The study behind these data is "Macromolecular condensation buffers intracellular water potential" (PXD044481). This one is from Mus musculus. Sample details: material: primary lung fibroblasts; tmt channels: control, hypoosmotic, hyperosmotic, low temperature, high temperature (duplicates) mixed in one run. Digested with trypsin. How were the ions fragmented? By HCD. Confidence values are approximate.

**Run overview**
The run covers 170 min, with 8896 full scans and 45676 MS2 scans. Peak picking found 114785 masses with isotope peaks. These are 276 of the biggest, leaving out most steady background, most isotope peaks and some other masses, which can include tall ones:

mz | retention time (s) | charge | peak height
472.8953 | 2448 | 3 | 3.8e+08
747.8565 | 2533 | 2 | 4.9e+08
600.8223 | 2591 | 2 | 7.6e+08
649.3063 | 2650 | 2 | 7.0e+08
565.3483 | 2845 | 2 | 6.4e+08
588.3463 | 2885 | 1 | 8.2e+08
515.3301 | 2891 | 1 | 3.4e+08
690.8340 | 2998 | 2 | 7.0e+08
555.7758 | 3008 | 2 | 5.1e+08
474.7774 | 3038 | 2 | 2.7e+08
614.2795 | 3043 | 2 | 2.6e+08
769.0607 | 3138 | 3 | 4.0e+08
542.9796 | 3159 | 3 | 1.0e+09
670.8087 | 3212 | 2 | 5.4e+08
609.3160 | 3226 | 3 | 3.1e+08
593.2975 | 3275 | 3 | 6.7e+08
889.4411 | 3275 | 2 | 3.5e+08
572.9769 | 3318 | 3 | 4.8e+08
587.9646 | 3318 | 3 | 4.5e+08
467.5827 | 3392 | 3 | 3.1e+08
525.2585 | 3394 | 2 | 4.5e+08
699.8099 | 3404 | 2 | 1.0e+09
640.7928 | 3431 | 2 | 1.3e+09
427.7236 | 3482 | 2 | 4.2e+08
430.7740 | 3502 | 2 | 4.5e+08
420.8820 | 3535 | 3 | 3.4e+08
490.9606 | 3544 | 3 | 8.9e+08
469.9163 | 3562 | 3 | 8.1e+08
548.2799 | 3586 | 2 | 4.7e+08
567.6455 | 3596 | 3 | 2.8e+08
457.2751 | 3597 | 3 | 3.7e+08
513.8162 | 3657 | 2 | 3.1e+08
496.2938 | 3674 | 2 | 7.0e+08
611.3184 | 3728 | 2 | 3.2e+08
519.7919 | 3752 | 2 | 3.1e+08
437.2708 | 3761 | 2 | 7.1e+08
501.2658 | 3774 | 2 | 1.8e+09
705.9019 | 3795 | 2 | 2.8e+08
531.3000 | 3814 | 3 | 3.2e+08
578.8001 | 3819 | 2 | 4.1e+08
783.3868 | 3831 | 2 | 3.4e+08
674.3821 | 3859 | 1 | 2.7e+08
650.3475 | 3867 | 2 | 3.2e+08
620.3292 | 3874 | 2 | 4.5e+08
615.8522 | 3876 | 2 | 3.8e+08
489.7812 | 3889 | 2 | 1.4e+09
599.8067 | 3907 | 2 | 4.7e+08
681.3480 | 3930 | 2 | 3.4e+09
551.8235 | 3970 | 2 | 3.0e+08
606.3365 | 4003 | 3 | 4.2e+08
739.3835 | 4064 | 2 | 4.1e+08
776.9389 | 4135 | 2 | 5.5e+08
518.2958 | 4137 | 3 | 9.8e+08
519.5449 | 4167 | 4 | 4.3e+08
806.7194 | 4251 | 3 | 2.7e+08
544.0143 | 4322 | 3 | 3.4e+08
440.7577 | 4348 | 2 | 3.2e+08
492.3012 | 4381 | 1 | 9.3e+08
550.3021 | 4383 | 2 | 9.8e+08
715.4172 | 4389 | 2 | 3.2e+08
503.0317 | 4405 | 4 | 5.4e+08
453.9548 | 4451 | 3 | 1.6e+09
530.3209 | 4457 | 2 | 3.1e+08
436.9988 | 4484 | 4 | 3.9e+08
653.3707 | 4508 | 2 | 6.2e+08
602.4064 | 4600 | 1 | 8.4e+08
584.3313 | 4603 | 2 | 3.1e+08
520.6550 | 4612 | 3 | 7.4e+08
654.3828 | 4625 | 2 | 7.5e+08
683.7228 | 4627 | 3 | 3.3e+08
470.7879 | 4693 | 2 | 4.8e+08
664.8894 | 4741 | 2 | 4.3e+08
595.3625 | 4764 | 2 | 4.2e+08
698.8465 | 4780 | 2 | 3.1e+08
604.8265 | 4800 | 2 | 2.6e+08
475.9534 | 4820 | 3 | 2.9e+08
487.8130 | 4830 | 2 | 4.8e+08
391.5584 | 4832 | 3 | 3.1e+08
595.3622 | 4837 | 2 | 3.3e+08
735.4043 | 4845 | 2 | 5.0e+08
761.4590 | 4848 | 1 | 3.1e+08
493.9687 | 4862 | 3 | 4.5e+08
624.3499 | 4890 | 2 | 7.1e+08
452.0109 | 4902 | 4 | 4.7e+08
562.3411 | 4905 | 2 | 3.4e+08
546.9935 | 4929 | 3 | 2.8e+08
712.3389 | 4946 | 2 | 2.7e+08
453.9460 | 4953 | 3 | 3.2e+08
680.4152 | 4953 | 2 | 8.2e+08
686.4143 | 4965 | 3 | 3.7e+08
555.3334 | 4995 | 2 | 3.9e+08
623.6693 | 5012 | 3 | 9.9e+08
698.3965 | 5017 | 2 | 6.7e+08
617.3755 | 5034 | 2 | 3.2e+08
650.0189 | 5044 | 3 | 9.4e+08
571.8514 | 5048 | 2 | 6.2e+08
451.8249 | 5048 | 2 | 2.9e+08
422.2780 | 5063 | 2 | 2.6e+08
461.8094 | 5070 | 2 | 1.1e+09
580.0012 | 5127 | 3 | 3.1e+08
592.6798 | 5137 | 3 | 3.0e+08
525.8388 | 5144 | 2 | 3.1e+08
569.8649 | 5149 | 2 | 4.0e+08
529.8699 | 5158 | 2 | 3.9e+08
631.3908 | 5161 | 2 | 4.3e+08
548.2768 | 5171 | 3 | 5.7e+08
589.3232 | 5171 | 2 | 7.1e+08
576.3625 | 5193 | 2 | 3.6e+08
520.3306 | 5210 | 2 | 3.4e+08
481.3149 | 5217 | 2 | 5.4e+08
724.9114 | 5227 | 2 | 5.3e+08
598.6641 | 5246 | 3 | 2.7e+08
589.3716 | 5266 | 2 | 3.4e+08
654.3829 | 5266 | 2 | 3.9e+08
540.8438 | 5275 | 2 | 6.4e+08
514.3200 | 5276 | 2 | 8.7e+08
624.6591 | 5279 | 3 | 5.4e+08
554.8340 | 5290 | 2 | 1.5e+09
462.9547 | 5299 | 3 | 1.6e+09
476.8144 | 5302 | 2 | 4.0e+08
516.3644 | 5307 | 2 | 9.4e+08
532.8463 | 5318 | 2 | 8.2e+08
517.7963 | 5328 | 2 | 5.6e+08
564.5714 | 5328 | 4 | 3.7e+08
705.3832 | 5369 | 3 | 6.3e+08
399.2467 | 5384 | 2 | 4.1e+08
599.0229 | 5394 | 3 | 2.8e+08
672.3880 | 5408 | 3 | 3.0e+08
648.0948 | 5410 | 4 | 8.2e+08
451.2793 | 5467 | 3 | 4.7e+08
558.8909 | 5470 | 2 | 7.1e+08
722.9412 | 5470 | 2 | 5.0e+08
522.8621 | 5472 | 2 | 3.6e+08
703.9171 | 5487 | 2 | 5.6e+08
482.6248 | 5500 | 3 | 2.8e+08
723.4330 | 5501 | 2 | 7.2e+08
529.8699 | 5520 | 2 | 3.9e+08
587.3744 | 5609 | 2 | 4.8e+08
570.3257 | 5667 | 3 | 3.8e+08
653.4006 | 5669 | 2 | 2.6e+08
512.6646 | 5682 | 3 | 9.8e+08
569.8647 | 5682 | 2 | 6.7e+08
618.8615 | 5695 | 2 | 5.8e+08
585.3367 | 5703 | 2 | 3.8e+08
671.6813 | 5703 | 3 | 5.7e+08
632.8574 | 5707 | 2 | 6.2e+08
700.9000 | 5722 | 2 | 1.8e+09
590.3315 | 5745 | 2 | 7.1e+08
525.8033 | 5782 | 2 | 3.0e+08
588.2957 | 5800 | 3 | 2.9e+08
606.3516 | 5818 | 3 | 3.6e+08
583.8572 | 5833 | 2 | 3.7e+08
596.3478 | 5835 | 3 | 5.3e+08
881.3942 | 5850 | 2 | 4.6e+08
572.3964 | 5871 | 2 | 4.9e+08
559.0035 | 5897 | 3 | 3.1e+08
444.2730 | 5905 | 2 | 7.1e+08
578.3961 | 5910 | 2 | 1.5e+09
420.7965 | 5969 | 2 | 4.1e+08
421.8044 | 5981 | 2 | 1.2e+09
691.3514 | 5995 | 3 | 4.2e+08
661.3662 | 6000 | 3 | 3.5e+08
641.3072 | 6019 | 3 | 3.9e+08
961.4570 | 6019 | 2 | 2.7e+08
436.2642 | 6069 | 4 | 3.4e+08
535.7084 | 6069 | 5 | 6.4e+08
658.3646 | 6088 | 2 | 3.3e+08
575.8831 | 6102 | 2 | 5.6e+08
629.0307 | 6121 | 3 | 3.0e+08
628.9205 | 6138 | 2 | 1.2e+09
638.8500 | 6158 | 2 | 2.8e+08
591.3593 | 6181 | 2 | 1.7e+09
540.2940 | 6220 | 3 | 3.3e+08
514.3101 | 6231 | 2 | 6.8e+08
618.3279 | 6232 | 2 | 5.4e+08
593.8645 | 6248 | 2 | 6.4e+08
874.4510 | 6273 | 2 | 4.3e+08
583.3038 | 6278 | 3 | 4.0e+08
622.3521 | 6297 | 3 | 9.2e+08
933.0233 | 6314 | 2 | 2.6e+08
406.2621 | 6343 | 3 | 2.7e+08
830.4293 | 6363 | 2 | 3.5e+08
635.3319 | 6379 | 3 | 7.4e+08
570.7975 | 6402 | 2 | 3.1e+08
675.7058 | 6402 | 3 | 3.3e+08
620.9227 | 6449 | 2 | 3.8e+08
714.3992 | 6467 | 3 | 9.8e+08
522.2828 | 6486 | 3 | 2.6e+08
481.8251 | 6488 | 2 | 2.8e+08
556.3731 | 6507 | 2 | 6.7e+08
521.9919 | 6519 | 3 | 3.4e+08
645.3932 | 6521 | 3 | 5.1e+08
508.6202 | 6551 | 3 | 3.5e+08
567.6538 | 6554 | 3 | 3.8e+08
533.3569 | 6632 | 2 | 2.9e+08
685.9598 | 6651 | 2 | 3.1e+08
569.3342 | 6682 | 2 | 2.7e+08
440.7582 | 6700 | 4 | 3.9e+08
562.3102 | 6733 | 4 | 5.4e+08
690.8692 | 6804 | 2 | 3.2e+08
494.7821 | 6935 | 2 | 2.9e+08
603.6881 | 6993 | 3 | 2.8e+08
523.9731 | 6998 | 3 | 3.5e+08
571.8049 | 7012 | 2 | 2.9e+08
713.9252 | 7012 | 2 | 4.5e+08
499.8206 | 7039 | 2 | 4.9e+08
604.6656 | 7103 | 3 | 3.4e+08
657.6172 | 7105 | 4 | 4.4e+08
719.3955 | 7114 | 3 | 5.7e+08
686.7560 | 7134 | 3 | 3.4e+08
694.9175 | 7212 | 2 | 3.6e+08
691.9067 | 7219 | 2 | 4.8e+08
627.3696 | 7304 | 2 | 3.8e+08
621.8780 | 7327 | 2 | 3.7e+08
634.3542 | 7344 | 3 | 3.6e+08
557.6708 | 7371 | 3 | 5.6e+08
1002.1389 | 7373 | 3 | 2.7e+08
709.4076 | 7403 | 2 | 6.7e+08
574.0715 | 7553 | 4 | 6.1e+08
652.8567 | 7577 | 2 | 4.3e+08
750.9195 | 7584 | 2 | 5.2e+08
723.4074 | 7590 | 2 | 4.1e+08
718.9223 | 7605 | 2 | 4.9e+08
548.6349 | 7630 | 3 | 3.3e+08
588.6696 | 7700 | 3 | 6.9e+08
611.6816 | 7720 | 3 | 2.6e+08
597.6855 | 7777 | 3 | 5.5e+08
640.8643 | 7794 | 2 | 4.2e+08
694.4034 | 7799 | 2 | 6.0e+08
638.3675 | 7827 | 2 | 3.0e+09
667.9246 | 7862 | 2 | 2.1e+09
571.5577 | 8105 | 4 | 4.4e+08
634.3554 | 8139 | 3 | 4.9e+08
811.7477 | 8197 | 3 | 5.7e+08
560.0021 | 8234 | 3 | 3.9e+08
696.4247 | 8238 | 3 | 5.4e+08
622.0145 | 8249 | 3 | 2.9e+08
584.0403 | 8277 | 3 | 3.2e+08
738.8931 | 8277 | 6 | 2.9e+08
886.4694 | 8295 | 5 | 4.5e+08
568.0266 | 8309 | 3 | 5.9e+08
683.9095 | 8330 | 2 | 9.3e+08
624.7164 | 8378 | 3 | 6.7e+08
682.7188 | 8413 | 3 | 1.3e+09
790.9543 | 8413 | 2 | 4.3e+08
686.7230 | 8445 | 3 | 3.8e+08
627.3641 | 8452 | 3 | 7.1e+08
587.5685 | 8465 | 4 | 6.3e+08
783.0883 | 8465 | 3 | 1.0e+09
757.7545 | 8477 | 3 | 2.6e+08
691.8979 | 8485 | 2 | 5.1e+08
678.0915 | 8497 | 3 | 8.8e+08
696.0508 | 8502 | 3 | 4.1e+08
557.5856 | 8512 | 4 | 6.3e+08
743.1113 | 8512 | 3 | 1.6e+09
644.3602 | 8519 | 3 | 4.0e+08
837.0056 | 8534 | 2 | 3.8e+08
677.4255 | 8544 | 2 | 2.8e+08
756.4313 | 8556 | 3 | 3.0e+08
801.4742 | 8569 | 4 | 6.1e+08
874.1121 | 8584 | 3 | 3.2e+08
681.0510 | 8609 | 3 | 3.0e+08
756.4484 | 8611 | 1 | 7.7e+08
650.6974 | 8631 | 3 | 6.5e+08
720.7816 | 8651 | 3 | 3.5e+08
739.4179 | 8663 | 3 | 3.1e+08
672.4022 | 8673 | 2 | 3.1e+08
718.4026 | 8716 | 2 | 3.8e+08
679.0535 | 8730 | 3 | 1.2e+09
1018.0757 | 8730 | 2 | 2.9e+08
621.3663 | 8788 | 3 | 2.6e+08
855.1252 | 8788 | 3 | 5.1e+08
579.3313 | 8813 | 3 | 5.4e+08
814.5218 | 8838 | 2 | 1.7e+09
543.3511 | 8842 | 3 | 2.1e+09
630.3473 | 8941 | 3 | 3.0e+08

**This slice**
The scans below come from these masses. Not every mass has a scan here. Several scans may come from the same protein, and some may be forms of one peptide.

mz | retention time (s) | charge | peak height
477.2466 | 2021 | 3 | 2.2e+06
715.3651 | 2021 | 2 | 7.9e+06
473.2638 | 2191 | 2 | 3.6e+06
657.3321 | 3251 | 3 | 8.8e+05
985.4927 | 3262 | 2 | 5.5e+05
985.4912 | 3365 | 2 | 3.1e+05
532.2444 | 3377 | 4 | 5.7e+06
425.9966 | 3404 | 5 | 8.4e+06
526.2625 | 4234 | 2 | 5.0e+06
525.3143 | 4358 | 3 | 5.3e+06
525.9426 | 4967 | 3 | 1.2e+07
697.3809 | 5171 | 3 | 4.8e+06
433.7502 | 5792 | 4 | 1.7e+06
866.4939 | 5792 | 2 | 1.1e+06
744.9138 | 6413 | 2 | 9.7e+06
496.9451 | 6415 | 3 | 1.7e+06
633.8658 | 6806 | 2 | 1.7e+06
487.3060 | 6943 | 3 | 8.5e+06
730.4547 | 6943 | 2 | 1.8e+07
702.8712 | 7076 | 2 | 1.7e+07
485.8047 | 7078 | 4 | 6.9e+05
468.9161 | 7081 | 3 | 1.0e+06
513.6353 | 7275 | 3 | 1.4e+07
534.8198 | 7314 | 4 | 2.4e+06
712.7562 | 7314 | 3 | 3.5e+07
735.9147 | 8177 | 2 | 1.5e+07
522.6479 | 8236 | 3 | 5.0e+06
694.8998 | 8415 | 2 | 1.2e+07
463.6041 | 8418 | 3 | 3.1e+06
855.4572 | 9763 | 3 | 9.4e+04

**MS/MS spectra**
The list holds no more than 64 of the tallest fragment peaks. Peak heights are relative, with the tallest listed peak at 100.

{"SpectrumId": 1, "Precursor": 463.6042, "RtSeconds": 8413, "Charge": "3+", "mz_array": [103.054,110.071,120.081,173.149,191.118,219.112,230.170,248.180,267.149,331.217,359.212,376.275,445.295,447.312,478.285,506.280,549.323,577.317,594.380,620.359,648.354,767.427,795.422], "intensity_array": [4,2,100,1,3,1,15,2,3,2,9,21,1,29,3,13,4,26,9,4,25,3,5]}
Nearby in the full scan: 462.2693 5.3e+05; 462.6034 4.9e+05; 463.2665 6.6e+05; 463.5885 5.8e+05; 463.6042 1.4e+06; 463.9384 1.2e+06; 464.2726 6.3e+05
Ion assignments:
imm F 120.08
int. FA-CO 191.12
int. FA 219.11
intact tag 230.17
a1+ 331.22
b1+ 359.21
y1+ 376.28
y2+ 447.31
a2+ 478.29
b2+ 506.28
a3+ 549.32
b3+ 577.32
y3+ 594.38
a4+ 620.36
b4+ 648.35
a5+ 767.43
b5+ 795.42
Best candidate: [TMT6plex]-EFAAFFAK[TMT6plex] (firm)

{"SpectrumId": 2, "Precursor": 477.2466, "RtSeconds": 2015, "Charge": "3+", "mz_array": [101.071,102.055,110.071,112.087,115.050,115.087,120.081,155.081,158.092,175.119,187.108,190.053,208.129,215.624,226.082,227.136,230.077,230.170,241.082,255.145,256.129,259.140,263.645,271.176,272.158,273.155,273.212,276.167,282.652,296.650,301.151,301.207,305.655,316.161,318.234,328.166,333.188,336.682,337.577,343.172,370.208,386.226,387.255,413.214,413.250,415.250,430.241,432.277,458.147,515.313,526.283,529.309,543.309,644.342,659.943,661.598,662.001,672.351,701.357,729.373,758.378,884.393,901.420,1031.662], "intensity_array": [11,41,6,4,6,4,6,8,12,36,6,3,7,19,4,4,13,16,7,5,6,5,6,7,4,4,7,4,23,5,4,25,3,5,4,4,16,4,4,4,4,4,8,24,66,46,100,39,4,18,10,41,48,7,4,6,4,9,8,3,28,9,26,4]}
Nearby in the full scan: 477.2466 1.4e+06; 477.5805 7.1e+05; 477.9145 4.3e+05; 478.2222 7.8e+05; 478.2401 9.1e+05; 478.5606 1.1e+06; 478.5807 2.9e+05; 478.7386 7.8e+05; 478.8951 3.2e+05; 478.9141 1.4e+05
Ion assignments:
imm Q 101.07
imm E 102.06
imm R-NH3 112.09
int. GG 115.05
int. PG 155.08
y1-NH3+ 158.09
y1+ 175.12
y4++ 215.62
int. GGD 230.08
intact tag 230.17
int. PGT 256.13
y2-NH3+ 259.14
a1+ 273.21
y2+ 276.17
b1+ 301.21
y3-NH3+ 316.16
y3+ 333.19
a2+ 387.26
y4-NH3+ 413.21
b2+ 415.25
y4+ 430.24
a3+ 515.31
b3-NH3+ 526.28
y5+ 529.31
b3+ 543.31
y6+ 644.34
b4+ 672.35
y7+ 701.36
b5+ 729.37
y8+ 758.38
b7-NH3+ 884.39
b7+ 901.42
Best candidate: [TMT6plex]-ANQEGGDVPGTR (firm)

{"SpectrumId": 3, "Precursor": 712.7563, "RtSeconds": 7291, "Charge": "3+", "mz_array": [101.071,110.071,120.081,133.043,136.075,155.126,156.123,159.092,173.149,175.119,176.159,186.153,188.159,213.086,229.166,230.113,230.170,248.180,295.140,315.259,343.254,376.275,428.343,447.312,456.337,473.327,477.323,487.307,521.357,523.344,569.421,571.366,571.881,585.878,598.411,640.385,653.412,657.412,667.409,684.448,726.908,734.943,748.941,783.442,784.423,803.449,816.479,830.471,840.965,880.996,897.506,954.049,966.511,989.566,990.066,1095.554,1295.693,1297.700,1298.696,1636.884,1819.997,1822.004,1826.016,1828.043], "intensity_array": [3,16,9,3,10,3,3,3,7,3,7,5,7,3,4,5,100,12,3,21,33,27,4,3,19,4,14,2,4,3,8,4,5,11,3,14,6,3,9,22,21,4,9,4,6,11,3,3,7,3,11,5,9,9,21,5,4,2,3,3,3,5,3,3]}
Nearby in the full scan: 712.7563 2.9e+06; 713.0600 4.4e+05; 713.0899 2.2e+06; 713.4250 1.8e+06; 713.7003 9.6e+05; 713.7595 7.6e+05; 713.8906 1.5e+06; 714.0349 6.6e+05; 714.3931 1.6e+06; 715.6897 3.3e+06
Ion assignments:
imm Y 136.08
intact tag 230.17
a1+ 315.26
b1+ 343.25
y1+ 376.28
a2+ 428.34
b2+ 456.34
y2+ 477.32
int. K[TMT6plex]E 487.31
b5++ 521.36
b3+ 569.42
b6++ 585.88
y3+ 640.39
b7++ 667.41
b4+ 684.45
y7++ 726.91
b8++ 748.94
y8++ 784.42
y4+ 803.45
b9++ 830.47
y9++ 840.97
b10++ 881.00
y10++ 897.51
y5+ 966.51
y6+ 1095.55
Best candidate: [TMT6plex]-IIIDK[TMT6plex]EYYYTK[TMT6plex] (firm)

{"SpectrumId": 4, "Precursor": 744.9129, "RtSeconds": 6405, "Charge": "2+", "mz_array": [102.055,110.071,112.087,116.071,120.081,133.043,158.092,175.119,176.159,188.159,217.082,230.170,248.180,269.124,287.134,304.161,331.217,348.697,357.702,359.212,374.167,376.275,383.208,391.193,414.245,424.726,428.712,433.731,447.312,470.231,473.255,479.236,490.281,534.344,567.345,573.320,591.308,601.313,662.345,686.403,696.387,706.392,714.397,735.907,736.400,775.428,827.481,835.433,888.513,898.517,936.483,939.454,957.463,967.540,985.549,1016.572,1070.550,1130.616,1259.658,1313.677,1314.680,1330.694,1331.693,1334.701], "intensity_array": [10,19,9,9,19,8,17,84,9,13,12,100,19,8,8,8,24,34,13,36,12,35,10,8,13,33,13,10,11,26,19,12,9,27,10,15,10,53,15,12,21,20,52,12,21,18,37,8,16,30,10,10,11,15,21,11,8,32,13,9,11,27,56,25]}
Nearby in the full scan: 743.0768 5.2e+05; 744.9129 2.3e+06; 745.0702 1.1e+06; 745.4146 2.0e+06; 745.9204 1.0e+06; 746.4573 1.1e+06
Ion assignments:
imm E 102.06
imm R-NH3 112.09
y1-NH3+ 158.09
y1+ 175.12
int. SE 217.08
intact tag 230.17
y2-NH3+ 287.13
y2+ 304.16
a1+ 331.22
b1+ 359.21
y3-NH3+ 374.17
y3+ 391.19
b2+ 473.26
a3+ 573.32
y5+ 591.31
b3+ 601.31
y6+ 662.35
a4+ 686.40
b4-H2O+ 696.39
b4+ 714.40
precursor-H2O++ 735.91
precursor-NH3++ 736.40
y7+ 775.43
b5+ 827.48
y8+ 888.51
b6+ 898.52
b7-H2O+ 967.54
b7+ 985.55
y9+ 1016.57
y10+ 1130.62
Best candidate: [TMT6plex]-ENQLLASLSER (firm)
Further peaks fit a co-eluting peptide: [TMT6plex]-HSLEC[Carbamidomethyl]TLILTEGDSAK[TMT6plex] (3+, m/z 744.73): y1+ 376.28, y2+ 447.31, y3+ 534.34, b3+ 567.35, y5+ 706.39, y6+ 835.43, y7+ 936.48, b6+ 957.46, b7+ 1070.55

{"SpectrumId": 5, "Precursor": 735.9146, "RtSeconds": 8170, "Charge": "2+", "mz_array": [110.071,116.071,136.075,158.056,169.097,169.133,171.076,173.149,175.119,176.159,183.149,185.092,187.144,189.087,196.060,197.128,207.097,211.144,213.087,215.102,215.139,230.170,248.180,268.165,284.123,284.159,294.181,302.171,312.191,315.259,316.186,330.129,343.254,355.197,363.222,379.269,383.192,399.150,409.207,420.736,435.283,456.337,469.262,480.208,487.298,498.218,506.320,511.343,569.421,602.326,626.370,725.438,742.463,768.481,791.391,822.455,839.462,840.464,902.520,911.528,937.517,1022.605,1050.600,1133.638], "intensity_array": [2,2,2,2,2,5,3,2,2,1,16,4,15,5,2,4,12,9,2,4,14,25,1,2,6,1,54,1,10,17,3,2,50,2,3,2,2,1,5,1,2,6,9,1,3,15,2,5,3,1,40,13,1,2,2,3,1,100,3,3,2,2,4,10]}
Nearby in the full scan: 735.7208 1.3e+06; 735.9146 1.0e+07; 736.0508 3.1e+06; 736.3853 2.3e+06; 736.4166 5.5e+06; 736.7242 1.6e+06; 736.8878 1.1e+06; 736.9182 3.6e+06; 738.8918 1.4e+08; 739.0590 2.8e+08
Ion assignments:
int. PA 169.10
int. PL-CO 183.15
int. DP-CO 185.09
int. LT-CO 187.14
y2-H2O+ 189.09
int. LT-H2O 197.13
y2+ 207.10
int. PL 211.14
int. DP 213.09
int. DV 215.10
int. LT 215.14
intact tag 230.17
int. PAD 284.12
int. PLT-H2O 294.18
y3-H2O+ 302.17
int. PLT 312.19
a1+ 315.26
int. TIT 316.19
int. DVD 330.13
b1+ 343.25
int. PADV 383.19
int. PADVD 498.22
b3+ 511.34
b4+ 626.37
b5+ 725.44
b6-H2O+ 822.46
b6+ 840.46
b7+ 937.52
a8+ 1022.61
b8+ 1050.60
b9-H2O+ 1133.64
Best candidate: [TMT6plex]-IPADVDPLTITS (firm)

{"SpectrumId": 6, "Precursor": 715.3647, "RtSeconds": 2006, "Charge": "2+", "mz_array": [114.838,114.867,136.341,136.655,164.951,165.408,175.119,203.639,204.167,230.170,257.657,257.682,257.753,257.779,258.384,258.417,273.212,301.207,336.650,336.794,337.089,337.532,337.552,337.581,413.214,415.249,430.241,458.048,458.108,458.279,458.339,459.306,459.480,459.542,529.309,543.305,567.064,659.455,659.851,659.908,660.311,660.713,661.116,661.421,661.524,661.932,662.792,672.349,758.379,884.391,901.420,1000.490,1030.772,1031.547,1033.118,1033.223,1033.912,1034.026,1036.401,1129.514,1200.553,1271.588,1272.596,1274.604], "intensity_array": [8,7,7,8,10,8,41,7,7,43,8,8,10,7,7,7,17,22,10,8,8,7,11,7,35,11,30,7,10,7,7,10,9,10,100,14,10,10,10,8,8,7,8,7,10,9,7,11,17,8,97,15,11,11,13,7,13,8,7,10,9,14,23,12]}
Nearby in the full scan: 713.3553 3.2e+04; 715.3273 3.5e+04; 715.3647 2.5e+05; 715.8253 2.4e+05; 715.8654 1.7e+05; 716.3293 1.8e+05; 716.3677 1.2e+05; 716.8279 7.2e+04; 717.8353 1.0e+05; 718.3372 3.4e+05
Same neutral mass as scan 2, at another charge and at about the same time. The peaks in common include scan 2's b2+, b3+, b4+, b7+, y1+, y4+, y5+ and y8+.
Ion assignments:
y1+ 175.12
intact tag 230.17
a1+ 273.21
b1+ 301.21
y4-NH3+ 413.21
b2+ 415.25
y4+ 430.24
y5+ 529.31
b3+ 543.31
b4+ 672.35
y8+ 758.38
b7-NH3+ 884.39
b7+ 901.42
b8+ 1000.49
y11+ 1129.51
Best candidate: [TMT6plex]-ANQEGGDVPGTR (firm)

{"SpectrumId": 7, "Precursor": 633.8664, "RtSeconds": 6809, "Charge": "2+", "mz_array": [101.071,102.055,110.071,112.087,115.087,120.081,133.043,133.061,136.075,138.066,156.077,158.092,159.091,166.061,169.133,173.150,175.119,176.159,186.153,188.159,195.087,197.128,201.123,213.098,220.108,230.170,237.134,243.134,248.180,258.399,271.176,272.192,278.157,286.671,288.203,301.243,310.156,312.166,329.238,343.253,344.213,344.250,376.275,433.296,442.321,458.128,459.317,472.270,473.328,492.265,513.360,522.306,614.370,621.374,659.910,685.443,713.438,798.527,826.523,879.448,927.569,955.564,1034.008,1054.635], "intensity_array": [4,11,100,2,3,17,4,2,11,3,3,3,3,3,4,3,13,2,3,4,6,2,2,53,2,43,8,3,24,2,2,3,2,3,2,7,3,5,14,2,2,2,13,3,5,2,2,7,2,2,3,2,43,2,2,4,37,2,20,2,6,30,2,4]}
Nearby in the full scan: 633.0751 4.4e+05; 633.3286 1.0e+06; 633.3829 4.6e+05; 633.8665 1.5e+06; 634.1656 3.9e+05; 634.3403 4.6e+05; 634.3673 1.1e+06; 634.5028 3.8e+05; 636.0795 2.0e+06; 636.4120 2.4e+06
Ion assignments:
imm E 102.06
imm H 110.07
y2-H2O+ 195.09
y2+ 213.10
intact tag 230.17
int. VH 237.13
int. IE 243.13
a1+ 301.24
y3+ 312.17
b1+ 329.24
b2+ 442.32
b4+ 614.37
a5+ 685.44
b5+ 713.44
a6+ 798.53
b6+ 826.52
a7+ 927.57
b7+ 955.56
b8+ 1054.64
Best candidate: [TMT6plex]-VLGDVIEVHG (firm)

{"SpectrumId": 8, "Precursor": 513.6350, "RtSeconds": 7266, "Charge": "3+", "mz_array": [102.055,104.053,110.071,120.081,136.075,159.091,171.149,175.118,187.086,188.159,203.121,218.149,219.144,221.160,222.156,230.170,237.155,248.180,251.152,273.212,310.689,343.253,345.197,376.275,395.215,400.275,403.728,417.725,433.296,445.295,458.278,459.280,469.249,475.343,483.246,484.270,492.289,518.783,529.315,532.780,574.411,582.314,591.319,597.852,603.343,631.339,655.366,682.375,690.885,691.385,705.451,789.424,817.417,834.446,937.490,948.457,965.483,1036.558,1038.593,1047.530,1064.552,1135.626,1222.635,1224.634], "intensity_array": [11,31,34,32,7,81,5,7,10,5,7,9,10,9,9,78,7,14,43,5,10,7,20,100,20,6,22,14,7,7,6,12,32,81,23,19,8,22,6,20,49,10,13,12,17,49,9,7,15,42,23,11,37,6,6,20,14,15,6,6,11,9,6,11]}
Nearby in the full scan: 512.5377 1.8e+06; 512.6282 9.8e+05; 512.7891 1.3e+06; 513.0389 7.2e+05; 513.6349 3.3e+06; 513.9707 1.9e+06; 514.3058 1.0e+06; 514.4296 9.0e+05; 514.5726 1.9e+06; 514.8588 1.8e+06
Ion assignments:
imm M 104.05
imm F 120.08
imm W 159.09
intact tag 230.17
b2++ 251.15
b1+ 345.20
y1+ 376.28
b4++ 417.73
y2+ 475.34
b5++ 483.25
b2-NH3+ 484.27
b6++ 532.78
y3+ 574.41
b7++ 582.31
y7++ 597.85
b3-NH3+ 631.34
y4+ 705.45
b4-NH3+ 817.42
b4+ 834.45
a5+ 937.49
b5-NH3+ 948.46
b5+ 965.48
a6+ 1036.56
y6+ 1038.59
b6-NH3+ 1047.53
b6+ 1064.55
Best candidate: [TMT6plex]-DRFWMVVK[TMT6plex] (firm)

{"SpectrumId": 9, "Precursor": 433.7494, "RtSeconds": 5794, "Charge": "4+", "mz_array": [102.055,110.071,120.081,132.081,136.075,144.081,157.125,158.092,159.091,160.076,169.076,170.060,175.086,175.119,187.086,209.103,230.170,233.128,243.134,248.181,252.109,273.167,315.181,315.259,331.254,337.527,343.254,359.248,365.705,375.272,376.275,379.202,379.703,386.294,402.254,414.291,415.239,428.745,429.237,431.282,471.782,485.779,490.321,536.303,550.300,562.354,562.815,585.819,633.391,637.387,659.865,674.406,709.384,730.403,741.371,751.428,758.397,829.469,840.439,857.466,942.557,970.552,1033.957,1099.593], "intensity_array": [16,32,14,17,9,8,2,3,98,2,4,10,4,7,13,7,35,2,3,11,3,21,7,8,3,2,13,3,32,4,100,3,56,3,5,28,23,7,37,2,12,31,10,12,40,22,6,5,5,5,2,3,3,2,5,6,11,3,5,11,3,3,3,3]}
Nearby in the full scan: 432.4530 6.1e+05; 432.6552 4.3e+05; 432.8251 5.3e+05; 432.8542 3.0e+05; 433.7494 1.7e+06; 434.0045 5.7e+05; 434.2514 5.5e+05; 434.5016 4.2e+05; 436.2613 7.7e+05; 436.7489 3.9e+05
Ion assignments:
imm E 102.06
imm W 159.09
intact tag 230.17
int. LE 243.13
y2-NH3++ 273.17
b3++ 315.18
y1-NH3+ 359.25
y1+ 376.28
b4++ 379.70
b5++ 429.24
b6++ 485.78
b7++ 550.30
y2+ 562.35
b8++ 585.82
y3+ 633.39
a4+ 730.40
b4-NH3+ 741.37
b4+ 758.40
a5+ 829.47
b5-NH3+ 840.44
b5+ 857.47
a6+ 942.56
b6+ 970.55
b7+ 1099.59
Best candidate: [TMT6plex]-RENEVLEAWK[TMT6plex] (firm)

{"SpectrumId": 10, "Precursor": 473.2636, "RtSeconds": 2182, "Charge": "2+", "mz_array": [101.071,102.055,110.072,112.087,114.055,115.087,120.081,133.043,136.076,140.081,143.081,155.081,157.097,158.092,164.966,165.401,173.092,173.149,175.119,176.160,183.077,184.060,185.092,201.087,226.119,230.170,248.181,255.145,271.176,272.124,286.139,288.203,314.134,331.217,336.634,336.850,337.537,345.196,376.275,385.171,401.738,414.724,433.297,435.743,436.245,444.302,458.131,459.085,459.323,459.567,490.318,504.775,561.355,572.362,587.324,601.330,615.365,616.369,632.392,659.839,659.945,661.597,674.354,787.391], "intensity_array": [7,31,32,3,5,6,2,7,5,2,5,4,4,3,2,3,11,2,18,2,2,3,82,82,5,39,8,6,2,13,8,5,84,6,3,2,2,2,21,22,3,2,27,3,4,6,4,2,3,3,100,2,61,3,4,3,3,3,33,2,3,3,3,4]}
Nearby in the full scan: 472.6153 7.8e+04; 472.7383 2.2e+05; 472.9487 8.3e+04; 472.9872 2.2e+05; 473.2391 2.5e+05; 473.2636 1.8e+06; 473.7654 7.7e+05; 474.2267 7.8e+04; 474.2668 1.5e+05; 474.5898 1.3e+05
Ion assignments:
imm E 102.06
b1+ 114.06
int. AA-CO 115.09
int. AA 143.08
a2+ 157.10
int. AE-CO 173.09
int. AE-H2O 183.08
b2+ 185.09
int. AE 201.09
intact tag 230.17
int. AEA 272.12
a3+ 286.14
b3+ 314.13
y1+ 376.28
b4+ 385.17
y2+ 433.30
y3+ 490.32
y4+ 561.36
y5-NH3+ 615.37
y5+ 632.39
Best candidate: [Acetyl]-AAEAAGGK[TMT6plex] (firm)

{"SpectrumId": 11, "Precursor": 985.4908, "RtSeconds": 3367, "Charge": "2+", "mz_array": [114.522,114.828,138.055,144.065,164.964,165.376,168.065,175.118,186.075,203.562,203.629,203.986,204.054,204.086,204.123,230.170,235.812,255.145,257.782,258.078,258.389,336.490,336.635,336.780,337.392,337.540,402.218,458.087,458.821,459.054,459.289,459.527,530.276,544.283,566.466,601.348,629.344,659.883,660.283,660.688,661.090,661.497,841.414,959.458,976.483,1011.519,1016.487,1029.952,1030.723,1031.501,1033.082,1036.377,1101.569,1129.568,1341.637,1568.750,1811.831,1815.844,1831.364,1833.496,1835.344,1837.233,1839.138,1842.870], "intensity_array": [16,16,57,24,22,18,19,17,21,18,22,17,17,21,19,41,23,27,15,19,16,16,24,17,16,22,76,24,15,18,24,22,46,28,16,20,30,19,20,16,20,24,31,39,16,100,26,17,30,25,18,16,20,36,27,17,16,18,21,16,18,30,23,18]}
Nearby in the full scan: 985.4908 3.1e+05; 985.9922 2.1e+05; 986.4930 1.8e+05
Ion assignments:
y1+ 175.12
intact tag 230.17
y2-NH3+ 255.15
b2+ 402.22
b3+ 530.28
y5+ 544.28
a4+ 601.35
b4+ 629.34
y8+ 841.41
b7+ 959.46
precursor-H2O++ 976.48
y10+ 1011.52
b8+ 1016.49
a9+ 1101.57
b9+ 1129.57
y13+ 1341.64
y15+ 1568.75
Best candidate: [TMT6plex]-GDQVSQN[Deamidated]GLPAEQGSPR (firm)

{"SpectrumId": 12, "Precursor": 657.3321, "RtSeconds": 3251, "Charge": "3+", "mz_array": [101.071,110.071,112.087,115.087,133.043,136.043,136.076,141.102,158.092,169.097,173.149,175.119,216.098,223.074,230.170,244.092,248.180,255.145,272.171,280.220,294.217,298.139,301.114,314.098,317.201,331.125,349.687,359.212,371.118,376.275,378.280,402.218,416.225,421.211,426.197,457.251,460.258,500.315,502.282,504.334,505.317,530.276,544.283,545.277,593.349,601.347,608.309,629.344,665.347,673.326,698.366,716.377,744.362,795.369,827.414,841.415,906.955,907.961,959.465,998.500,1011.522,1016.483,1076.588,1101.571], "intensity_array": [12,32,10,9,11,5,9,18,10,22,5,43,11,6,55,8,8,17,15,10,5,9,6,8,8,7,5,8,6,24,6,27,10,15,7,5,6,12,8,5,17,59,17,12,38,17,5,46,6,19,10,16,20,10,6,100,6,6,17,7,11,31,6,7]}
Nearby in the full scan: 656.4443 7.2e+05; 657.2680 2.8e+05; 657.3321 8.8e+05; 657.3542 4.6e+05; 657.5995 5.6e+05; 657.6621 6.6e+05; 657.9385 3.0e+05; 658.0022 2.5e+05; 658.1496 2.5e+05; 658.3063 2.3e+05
The same neutral mass as scan 11, at another charge, but 2 min earlier. Recurring here: that scan's b3+, b4+, b7+, b8+, y1+, y5+, y8+ and y10+.
Ion assignments:
imm Q 101.07
imm R-NH3 112.09
int. PA-CO 141.10
y1-NH3+ 158.09
int. PA 169.10
y1+ 175.12
int. SQ 216.10
intact tag 230.17
int. DQ 244.09
y2-NH3+ 255.15
y2+ 272.17
int. PAE 298.14
int. QN[Deamidated]G 301.11
int. SQN[Deamidated] 331.13
b2+ 402.22
y4+ 416.23
y8++ 421.21
int. PAEQ 426.20
a3+ 502.28
b3+ 530.28
y5+ 544.28
a4+ 601.35
b4+ 629.34
y6+ 673.33
b5-H2O+ 698.37
b5+ 716.38
y7+ 744.36
b6-NH3+ 827.41
y8+ 841.42
b7+ 959.47
y10+ 1011.52
b8+ 1016.48
Best candidate: [TMT6plex]-GDQVSQN[Deamidated]GLPAEQGSPR (good); or [TMT6plex]-GDQVSQ[Deamidated]NGLPAEQGSPR (speculative)

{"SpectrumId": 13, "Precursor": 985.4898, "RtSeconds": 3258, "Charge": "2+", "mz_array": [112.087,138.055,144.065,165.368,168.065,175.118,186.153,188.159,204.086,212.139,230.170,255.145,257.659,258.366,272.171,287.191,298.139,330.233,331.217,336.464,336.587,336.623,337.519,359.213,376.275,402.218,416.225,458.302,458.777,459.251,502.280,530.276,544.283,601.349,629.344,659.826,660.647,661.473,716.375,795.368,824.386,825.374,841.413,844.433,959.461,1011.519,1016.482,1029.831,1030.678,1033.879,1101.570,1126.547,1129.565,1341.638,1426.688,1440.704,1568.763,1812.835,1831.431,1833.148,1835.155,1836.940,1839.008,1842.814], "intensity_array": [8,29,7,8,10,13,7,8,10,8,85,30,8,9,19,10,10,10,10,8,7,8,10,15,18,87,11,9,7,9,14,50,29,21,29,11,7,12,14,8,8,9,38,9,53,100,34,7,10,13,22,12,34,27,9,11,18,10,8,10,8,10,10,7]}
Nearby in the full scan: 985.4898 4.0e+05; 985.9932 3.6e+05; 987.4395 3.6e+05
Same precursor as scan 11, but 2 min earlier. The peaks in common include scan 11's b8+, b9+, y1+, y5+, y8+, y10+, y13+ and y15+.
Ion assignments:
imm R-NH3 112.09
y1+ 175.12
intact tag 230.17
y2-NH3+ 255.15
y2+ 272.17
b1+ 287.19
int. PAE 298.14
b2+ 402.22
y4+ 416.23
a3+ 502.28
b3+ 530.28
y5+ 544.28
a4+ 601.35
b4+ 629.34
b5+ 716.38
y8-NH3+ 824.39
y8+ 841.41
b6+ 844.43
b7+ 959.46
y10+ 1011.52
b8+ 1016.48
a9+ 1101.57
y11+ 1126.55
b9+ 1129.57
y13+ 1341.64
b12+ 1426.69
y14+ 1440.70
y15+ 1568.76
Best candidate: [TMT6plex]-GDQVSQN[Deamidated]GLPAEQGSPR (firm)

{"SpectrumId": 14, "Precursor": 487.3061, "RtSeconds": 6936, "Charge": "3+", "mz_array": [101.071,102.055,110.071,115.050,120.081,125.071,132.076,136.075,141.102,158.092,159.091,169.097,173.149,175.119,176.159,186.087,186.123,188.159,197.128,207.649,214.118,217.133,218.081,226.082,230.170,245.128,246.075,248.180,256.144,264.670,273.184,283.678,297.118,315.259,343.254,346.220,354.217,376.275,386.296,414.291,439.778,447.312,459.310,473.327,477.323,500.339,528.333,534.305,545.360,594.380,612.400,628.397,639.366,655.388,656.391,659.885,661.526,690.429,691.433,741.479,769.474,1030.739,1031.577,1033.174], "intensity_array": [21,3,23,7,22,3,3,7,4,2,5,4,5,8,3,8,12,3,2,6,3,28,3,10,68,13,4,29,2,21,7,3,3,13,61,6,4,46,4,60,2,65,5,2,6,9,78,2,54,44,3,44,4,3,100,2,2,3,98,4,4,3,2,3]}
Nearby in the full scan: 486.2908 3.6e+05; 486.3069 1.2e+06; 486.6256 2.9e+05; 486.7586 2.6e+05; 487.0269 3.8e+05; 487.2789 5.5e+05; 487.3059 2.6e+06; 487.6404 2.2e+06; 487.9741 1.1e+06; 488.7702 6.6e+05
Ion assignments:
imm Q 101.07
imm F 120.08
int. AN-CO 158.09
int. AN 186.09
int. PF-CO 217.13
intact tag 230.17
int. PF 245.13
a1+ 315.26
b1+ 343.25
y4++ 346.22
y1+ 376.28
a2+ 386.30
b2+ 414.29
y2+ 447.31
a3+ 500.34
b3+ 528.33
y3+ 594.38
a4+ 628.40
b4-NH3+ 639.37
b4+ 656.39
y4+ 691.43
a5+ 741.48
b5+ 769.47
Best candidate: [TMT6plex]-LANQIPFAK[TMT6plex] (firm)

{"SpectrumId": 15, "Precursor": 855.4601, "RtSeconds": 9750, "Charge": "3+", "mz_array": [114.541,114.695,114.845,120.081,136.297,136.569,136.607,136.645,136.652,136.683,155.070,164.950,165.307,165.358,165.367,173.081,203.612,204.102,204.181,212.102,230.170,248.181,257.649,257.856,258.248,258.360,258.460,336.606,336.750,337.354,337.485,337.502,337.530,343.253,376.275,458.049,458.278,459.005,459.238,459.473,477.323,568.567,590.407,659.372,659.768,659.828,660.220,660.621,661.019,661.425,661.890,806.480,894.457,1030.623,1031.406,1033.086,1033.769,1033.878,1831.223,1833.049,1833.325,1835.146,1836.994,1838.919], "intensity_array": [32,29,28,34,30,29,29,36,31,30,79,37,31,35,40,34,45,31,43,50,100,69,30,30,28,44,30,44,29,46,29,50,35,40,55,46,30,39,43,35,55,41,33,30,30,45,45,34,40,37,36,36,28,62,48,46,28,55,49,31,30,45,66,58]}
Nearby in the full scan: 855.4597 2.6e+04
Ion assignments: nothing assigned
Best candidate: no confident match

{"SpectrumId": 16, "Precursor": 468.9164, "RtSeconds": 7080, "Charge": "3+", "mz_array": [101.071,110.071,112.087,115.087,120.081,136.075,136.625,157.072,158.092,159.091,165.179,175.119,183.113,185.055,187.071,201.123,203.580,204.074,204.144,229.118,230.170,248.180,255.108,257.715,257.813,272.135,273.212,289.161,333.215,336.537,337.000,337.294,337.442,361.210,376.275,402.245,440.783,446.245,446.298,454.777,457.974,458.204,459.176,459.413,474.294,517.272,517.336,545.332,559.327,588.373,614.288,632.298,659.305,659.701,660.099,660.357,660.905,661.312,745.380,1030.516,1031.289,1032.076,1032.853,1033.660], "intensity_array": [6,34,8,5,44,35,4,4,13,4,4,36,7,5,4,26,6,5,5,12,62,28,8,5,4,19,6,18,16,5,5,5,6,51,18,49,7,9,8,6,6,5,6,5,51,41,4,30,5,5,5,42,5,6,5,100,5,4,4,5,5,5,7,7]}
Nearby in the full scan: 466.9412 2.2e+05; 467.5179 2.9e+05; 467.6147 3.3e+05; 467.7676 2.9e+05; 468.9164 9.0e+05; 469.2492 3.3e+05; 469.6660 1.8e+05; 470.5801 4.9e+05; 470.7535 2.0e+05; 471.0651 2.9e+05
Ion assignments:
imm R-NH3 112.09
y1-NH3+ 158.09
y1+ 175.12
int. AD 187.07
int. DL-CO 201.12
int. DL 229.12
intact tag 230.17
y2-NH3+ 272.14
y2+ 289.16
a1+ 333.22
b1+ 361.21
y3+ 402.25
a2+ 446.30
b2+ 474.29
y4+ 517.27
a3+ 517.34
b3+ 545.33
y5-H2O+ 614.29
y5+ 632.30
b4+ 660.36
y6+ 745.38
Best candidate: [TMT6plex]-MLADLDDLNR (firm)

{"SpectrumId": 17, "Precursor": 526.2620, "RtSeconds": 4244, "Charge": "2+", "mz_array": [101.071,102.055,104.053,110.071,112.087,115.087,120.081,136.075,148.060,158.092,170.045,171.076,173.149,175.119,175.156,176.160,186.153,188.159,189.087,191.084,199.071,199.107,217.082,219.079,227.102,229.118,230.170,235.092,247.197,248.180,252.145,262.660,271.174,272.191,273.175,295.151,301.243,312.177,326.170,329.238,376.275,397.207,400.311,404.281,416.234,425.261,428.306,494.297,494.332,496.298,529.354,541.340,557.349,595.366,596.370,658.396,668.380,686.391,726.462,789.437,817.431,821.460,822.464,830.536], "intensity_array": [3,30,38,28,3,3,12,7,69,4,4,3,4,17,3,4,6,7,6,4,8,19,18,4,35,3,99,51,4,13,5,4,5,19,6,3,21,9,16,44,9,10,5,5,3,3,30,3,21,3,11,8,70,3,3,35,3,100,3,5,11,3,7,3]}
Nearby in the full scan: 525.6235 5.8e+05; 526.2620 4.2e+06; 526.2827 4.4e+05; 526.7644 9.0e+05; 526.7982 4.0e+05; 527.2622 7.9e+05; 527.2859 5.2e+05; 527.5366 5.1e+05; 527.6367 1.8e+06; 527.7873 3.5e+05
Ion assignments:
imm E 102.06
imm M 104.05
y1+ 148.06
int. MS-CO 191.08
y2-H2O+ 217.08
int. MS 219.08
int. VE 229.12
intact tag 230.17
y2+ 235.09
a1+ 301.24
b1+ 329.24
a2+ 400.31
b2+ 428.31
a3+ 529.35
b3+ 557.35
a4+ 658.40
b4-H2O+ 668.38
b4+ 686.39
a5+ 789.44
b5+ 817.43
Best candidate: [TMT6plex]-VVEEMSE (firm)

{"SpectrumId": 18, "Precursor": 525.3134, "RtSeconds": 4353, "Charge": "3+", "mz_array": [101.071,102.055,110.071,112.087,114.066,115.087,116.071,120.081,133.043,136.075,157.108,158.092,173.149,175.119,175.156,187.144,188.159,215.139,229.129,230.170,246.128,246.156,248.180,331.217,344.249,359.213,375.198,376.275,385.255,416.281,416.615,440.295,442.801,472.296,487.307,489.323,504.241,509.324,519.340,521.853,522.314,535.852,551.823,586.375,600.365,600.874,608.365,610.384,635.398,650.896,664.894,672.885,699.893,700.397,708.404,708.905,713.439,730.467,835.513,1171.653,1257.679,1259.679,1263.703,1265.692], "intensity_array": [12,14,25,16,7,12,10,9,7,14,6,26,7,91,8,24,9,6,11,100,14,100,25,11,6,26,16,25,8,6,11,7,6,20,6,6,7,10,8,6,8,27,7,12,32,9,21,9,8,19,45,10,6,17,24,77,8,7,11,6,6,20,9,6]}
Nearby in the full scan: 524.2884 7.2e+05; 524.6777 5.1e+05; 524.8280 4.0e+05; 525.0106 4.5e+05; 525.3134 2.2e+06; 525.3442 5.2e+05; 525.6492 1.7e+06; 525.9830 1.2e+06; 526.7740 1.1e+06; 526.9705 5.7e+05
Ion assignments:
imm Q 101.07
imm E 102.06
imm R-NH3 112.09
y1-H2O+ 157.11
y1-NH3+ 158.09
y1+ 175.12
y2-NH3+ 229.13
intact tag 230.17
y2+ 246.16
a1+ 331.22
b1+ 359.21
y3+ 375.20
b2+ 472.30
y4+ 504.24
b5++ 535.85
y7++ 551.82
y8++ 608.37
b7++ 664.89
b4+ 713.44
Best candidate: [TMT6plex]-ELQLK[TMT6plex]EEAR (firm)

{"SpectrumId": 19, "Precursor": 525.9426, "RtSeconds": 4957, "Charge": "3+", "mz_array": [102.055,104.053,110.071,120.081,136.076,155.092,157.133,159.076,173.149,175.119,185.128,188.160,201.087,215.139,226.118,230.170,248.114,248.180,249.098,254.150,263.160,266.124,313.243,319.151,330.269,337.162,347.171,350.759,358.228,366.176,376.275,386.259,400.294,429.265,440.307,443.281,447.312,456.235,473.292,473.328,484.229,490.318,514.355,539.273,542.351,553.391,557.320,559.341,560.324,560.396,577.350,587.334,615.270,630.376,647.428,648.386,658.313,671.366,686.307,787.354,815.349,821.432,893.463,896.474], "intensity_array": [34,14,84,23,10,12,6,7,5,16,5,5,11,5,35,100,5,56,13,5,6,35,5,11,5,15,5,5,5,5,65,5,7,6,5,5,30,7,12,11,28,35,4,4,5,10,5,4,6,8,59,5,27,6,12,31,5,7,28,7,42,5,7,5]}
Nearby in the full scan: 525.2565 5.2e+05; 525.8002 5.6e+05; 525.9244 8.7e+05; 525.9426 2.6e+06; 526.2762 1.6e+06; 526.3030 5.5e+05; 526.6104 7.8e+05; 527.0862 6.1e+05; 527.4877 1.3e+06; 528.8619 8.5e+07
Ion assignments:
imm E 102.06
imm M 104.05
imm H 110.07
imm F 120.08
int. LA-CO 157.13
int. AS 159.08
int. LA 185.13
int. AE 201.09
intact tag 230.17
b2-H2O+ 248.11
b2-NH3+ 249.10
b2+ 266.12
b3-H2O+ 319.15
b3+ 337.16
int. QAF 347.17
y1+ 376.28
a4+ 456.24
y2-NH3+ 473.29
b4+ 484.23
y2+ 490.32
y3-H2O+ 559.34
y3-NH3+ 560.32
y3+ 577.35
b5+ 615.27
y4-H2O+ 630.38
y4+ 648.39
a6+ 658.31
b6+ 686.31
a7+ 787.35
b7+ 815.35
Best candidate: HQAFMAELASNK[TMT6plex] (firm)

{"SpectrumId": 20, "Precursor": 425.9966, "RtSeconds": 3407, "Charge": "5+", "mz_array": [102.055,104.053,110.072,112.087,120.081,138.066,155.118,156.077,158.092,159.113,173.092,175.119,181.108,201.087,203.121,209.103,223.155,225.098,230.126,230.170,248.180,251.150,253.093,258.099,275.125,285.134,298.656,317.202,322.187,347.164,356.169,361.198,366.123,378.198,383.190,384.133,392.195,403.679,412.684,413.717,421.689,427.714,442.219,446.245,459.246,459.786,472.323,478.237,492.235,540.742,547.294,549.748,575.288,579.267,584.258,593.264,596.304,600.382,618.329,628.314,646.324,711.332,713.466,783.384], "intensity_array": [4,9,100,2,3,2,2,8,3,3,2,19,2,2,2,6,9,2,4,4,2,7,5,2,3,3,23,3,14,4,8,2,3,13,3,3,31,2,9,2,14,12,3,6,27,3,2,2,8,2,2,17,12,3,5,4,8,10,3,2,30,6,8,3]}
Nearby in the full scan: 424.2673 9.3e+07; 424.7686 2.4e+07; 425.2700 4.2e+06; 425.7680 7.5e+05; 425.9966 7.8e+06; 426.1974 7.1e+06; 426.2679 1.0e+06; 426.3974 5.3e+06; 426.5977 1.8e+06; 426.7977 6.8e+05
Ion assignments:
imm E 102.06
imm M 104.05
imm H 110.07
imm R-NH3 112.09
imm F 120.08
y1-NH3+ 158.09
int. EA-CO 173.09
y1+ 175.12
int. AH-CO 181.11
int. EA 201.09
int. AH 209.10
int. DH-CO 225.10
y3++ 230.13
intact tag 230.17
int. DH 253.09
int. HH 275.13
int. HF 285.13
y4++ 298.66
b1+ 317.20
y2+ 322.19
y5-H2O++ 347.16
y5++ 356.17
b5-H2O++ 383.19
int. MDH 384.13
b5++ 392.20
y6-H2O++ 412.68
y6++ 421.69
b6++ 427.71
y3-NH3+ 442.22
b2+ 446.25
y3+ 459.25
b7++ 492.24
b8-H2O++ 540.74
a3+ 547.29
b8++ 549.75
b3+ 575.29
b9-H2O++ 584.26
b9++ 593.26
y4+ 596.30
a4+ 618.33
b4-H2O+ 628.31
b4+ 646.32
y5+ 711.33
b5+ 783.38
Best candidate: [TMT6plex]-SEEAHAEDSVMDHHFR (firm)

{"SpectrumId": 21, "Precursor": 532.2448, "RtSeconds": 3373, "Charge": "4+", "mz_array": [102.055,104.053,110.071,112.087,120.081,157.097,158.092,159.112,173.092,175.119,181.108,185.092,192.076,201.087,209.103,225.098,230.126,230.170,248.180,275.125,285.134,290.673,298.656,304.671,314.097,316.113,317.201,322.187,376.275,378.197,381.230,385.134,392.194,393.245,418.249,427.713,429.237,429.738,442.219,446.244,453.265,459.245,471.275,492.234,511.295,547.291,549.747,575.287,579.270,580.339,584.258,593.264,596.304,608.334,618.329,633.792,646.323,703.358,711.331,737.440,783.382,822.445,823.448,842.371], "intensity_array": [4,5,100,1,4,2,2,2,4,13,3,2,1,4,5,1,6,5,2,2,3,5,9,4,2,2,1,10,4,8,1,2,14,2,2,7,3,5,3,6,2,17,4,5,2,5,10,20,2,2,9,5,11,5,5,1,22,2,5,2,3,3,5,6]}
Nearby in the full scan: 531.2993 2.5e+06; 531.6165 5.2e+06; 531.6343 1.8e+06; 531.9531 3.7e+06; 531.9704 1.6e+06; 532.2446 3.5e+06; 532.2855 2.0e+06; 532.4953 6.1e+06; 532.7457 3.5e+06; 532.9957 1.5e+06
The same neutral mass as scan 20, in a different charge state. The peaks in common include scan 20's b9++, y1+, y2+, y3+, y3++, y4+, y4++ and y5+.
Ion assignments:
imm E 102.06
imm M 104.05
imm H 110.07
imm R-NH3 112.09
imm F 120.08
y1-NH3+ 158.09
int. EA-CO 173.09
y1+ 175.12
int. AH-CO 181.11
int. EA 201.09
int. AH 209.10
y3++ 230.13
intact tag 230.17
int. HH 275.13
int. HF 285.13
y4++ 298.66
int. AED 316.11
b1+ 317.20
y2+ 322.19
b5++ 392.19
a2+ 418.25
b6++ 427.71
y3-NH3+ 442.22
b2+ 446.24
y3+ 459.25
b7++ 492.23
a3+ 547.29
b8++ 549.75
b3+ 575.29
b9-H2O++ 584.26
b9++ 593.26
y4+ 596.30
a4+ 618.33
b10-H2O++ 633.79
b4+ 646.32
y5+ 711.33
b5+ 783.38
y6+ 842.37
Best candidate: [TMT6plex]-SEEAHAEDSVMDHHFR (firm)

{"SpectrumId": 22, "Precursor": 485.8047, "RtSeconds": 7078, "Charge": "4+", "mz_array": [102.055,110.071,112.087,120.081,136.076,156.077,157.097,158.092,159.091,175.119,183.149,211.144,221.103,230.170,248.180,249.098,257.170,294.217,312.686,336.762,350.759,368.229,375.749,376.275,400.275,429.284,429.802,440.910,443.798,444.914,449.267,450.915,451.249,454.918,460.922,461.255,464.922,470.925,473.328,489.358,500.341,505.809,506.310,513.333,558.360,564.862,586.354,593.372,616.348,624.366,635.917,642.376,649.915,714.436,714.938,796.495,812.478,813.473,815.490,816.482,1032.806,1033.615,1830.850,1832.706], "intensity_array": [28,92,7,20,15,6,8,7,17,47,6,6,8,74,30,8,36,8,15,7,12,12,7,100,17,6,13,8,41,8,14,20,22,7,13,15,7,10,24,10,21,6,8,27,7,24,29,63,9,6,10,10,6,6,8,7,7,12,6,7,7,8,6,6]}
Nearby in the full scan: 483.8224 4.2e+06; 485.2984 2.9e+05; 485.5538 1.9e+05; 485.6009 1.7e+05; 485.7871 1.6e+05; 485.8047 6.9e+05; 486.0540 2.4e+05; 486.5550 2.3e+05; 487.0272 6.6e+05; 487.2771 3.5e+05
Ion assignments:
imm E 102.06
imm H 110.07
imm W 159.09
intact tag 230.17
y2++ 257.17
b1++ 294.22
y3-H2O++ 312.69
b2++ 350.76
y1+ 376.28
b3++ 443.80
b4++ 500.34
y2+ 513.33
b5++ 564.86
b6++ 593.37
y3-H2O+ 624.37
y3+ 642.38
b7++ 649.92
b8++ 714.44
b8++ 13C 714.94
y5+ 812.48
Best candidate: [TMT6plex]-K[TMT6plex]LWIEGIEHK[TMT6plex] (firm)

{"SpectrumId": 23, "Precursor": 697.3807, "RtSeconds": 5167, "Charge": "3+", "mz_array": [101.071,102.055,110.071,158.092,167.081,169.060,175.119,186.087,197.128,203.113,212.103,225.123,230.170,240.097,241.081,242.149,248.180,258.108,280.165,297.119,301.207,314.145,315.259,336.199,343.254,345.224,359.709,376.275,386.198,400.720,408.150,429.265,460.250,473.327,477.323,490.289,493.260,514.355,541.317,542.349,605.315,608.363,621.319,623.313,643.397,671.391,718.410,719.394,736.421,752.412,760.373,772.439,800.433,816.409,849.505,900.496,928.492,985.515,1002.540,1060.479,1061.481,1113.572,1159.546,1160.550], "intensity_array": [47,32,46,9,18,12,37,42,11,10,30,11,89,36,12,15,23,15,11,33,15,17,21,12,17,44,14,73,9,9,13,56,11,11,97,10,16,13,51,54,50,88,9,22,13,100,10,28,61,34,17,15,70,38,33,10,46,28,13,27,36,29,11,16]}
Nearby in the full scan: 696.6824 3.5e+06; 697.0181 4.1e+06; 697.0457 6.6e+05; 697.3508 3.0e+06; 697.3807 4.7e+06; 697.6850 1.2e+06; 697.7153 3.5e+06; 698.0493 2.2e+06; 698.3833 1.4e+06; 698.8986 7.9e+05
Ion assignments:
imm Q 101.07
imm E 102.06
int. QG-CO 158.09
int. QG 186.09
intact tag 230.17
int. EQ-H2O 240.10
int. QL 242.15
int. EQ 258.11
b1+ 301.21
int. QGQ 314.15
y4-H2O++ 359.71
y1+ 376.28
b2+ 429.27
y2+ 477.32
a3+ 514.36
b3+ 542.35
y3+ 608.36
a4+ 643.40
b4+ 671.39
y4-H2O+ 718.41
y4-NH3+ 719.39
y4+ 736.42
a5+ 772.44
b5+ 800.43
y5+ 849.51
a6+ 900.50
b6+ 928.49
b7+ 985.52
b8+ 1113.57
Best candidate: [TMT6plex]-AQLEEQGQQLQMTK[TMT6plex] (firm)
Further peaks fit a co-eluting peptide: [TMT6plex]-IM[Oxidation]DPNIVGNEHYDVAR (3+, m/z 696.68): y1+ 175.12, y3+ 345.22, y4+ 460.25, b2+ 490.29, b3+ 605.32, y5+ 623.31, y6+ 760.37, b5+ 816.41, y9+ 1060.48, y10+ 1159.55

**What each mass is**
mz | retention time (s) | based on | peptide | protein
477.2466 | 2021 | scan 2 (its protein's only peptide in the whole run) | [TMT6plex]-ANQEGGDVPGTR | Ldlrap1 (rests on one peptide)
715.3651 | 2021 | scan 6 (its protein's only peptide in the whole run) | [TMT6plex]-ANQEGGDVPGTR | Ldlrap1 (rests on one peptide)
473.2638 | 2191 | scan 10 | [Acetyl]-AAEAAGGK[TMT6plex] | Exoc4
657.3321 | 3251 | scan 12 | [TMT6plex]-GDQVSQN[Deamidated]GLPAEQGSPR (site uncertain) | Sptbn1
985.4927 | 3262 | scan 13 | [TMT6plex]-GDQVSQN[Deamidated]GLPAEQGSPR | Sptbn1
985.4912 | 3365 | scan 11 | [TMT6plex]-GDQVSQN[Deamidated]GLPAEQGSPR | Sptbn1
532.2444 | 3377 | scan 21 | [TMT6plex]-SEEAHAEDSVMDHHFR | Serbp1
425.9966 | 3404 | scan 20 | [TMT6plex]-SEEAHAEDSVMDHHFR | Serbp1
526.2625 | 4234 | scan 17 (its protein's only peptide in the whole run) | [TMT6plex]-VVEEMSE | Dkc1 (rests on one peptide)
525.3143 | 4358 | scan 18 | [TMT6plex]-ELQLK[TMT6plex]EEAR | Fyco1
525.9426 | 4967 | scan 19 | HQAFMAELASNK[TMT6plex] | Sptbn1
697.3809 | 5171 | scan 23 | [TMT6plex]-AQLEEQGQQLQMTK[TMT6plex] | Fyco1
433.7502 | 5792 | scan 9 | [TMT6plex]-RENEVLEAWK[TMT6plex] | Sptbn1
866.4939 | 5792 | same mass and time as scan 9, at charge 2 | [TMT6plex]-RENEVLEAWK[TMT6plex] | Sptbn1
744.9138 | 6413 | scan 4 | [TMT6plex]-ENQLLASLSER | Fyco1
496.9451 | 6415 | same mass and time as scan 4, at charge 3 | [TMT6plex]-ENQLLASLSER | Fyco1
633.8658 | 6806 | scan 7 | [TMT6plex]-VLGDVIEVHG | Cryab
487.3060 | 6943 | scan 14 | [TMT6plex]-LANQIPFAK[TMT6plex] | Armc10
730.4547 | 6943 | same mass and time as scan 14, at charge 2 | [TMT6plex]-LANQIPFAK[TMT6plex] | Armc10
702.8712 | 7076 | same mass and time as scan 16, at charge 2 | [TMT6plex]-MLADLDDLNR | Fyco1
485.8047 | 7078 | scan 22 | [TMT6plex]-K[TMT6plex]LWIEGIEHK[TMT6plex] | Exoc4
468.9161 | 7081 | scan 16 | [TMT6plex]-MLADLDDLNR | Fyco1
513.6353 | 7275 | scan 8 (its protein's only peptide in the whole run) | [TMT6plex]-DRFWMVVK[TMT6plex] | Mtarc2 (rests on one peptide)
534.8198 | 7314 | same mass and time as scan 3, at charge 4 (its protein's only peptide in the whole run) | [TMT6plex]-IIIDK[TMT6plex]EYYYTK[TMT6plex] | Cops6 (rests on one peptide)
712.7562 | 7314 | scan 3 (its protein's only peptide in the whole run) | [TMT6plex]-IIIDK[TMT6plex]EYYYTK[TMT6plex] | Cops6 (rests on one peptide)
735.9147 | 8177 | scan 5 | [TMT6plex]-IPADVDPLTITS | Cryab
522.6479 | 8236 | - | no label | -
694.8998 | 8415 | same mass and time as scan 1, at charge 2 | [TMT6plex]-EFAAFFAK[TMT6plex] | Exoc4
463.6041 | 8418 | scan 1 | [TMT6plex]-EFAAFFAK[TMT6plex] | Exoc4
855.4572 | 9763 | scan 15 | no label | -

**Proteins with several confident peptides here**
- Scans 1, 10 and 22: 3 peptides of Exocyst complex component 4 (Exoc4, O35382). These scans cover residues 2-9, 113-122 and 425-432 of its 975 residues.
- Scans 4, 16, 18 and 23: 4 peptides of FYVE and coiled-coil domain-containing protein 1 (Fyco1, Q8VDC1). These scans cover residues 352-362, 425-433, 989-1002 and 1082-1091 of its 1437 residues.
- Scans 5 and 7: 2 peptides of Alpha-crystallin B chain (Cryab, P23927). These scans cover residues 93-102 and 124-135 of its 175 residues.
- Scans 9, 11, 12, 13 and 19: 3 peptides of Spectrin beta chain, non-erythrocytic 1 (Sptbn1, Q62261). These scans cover residues 1316-1327, 1885-1894 and 2123-2139 of its 2363 residues.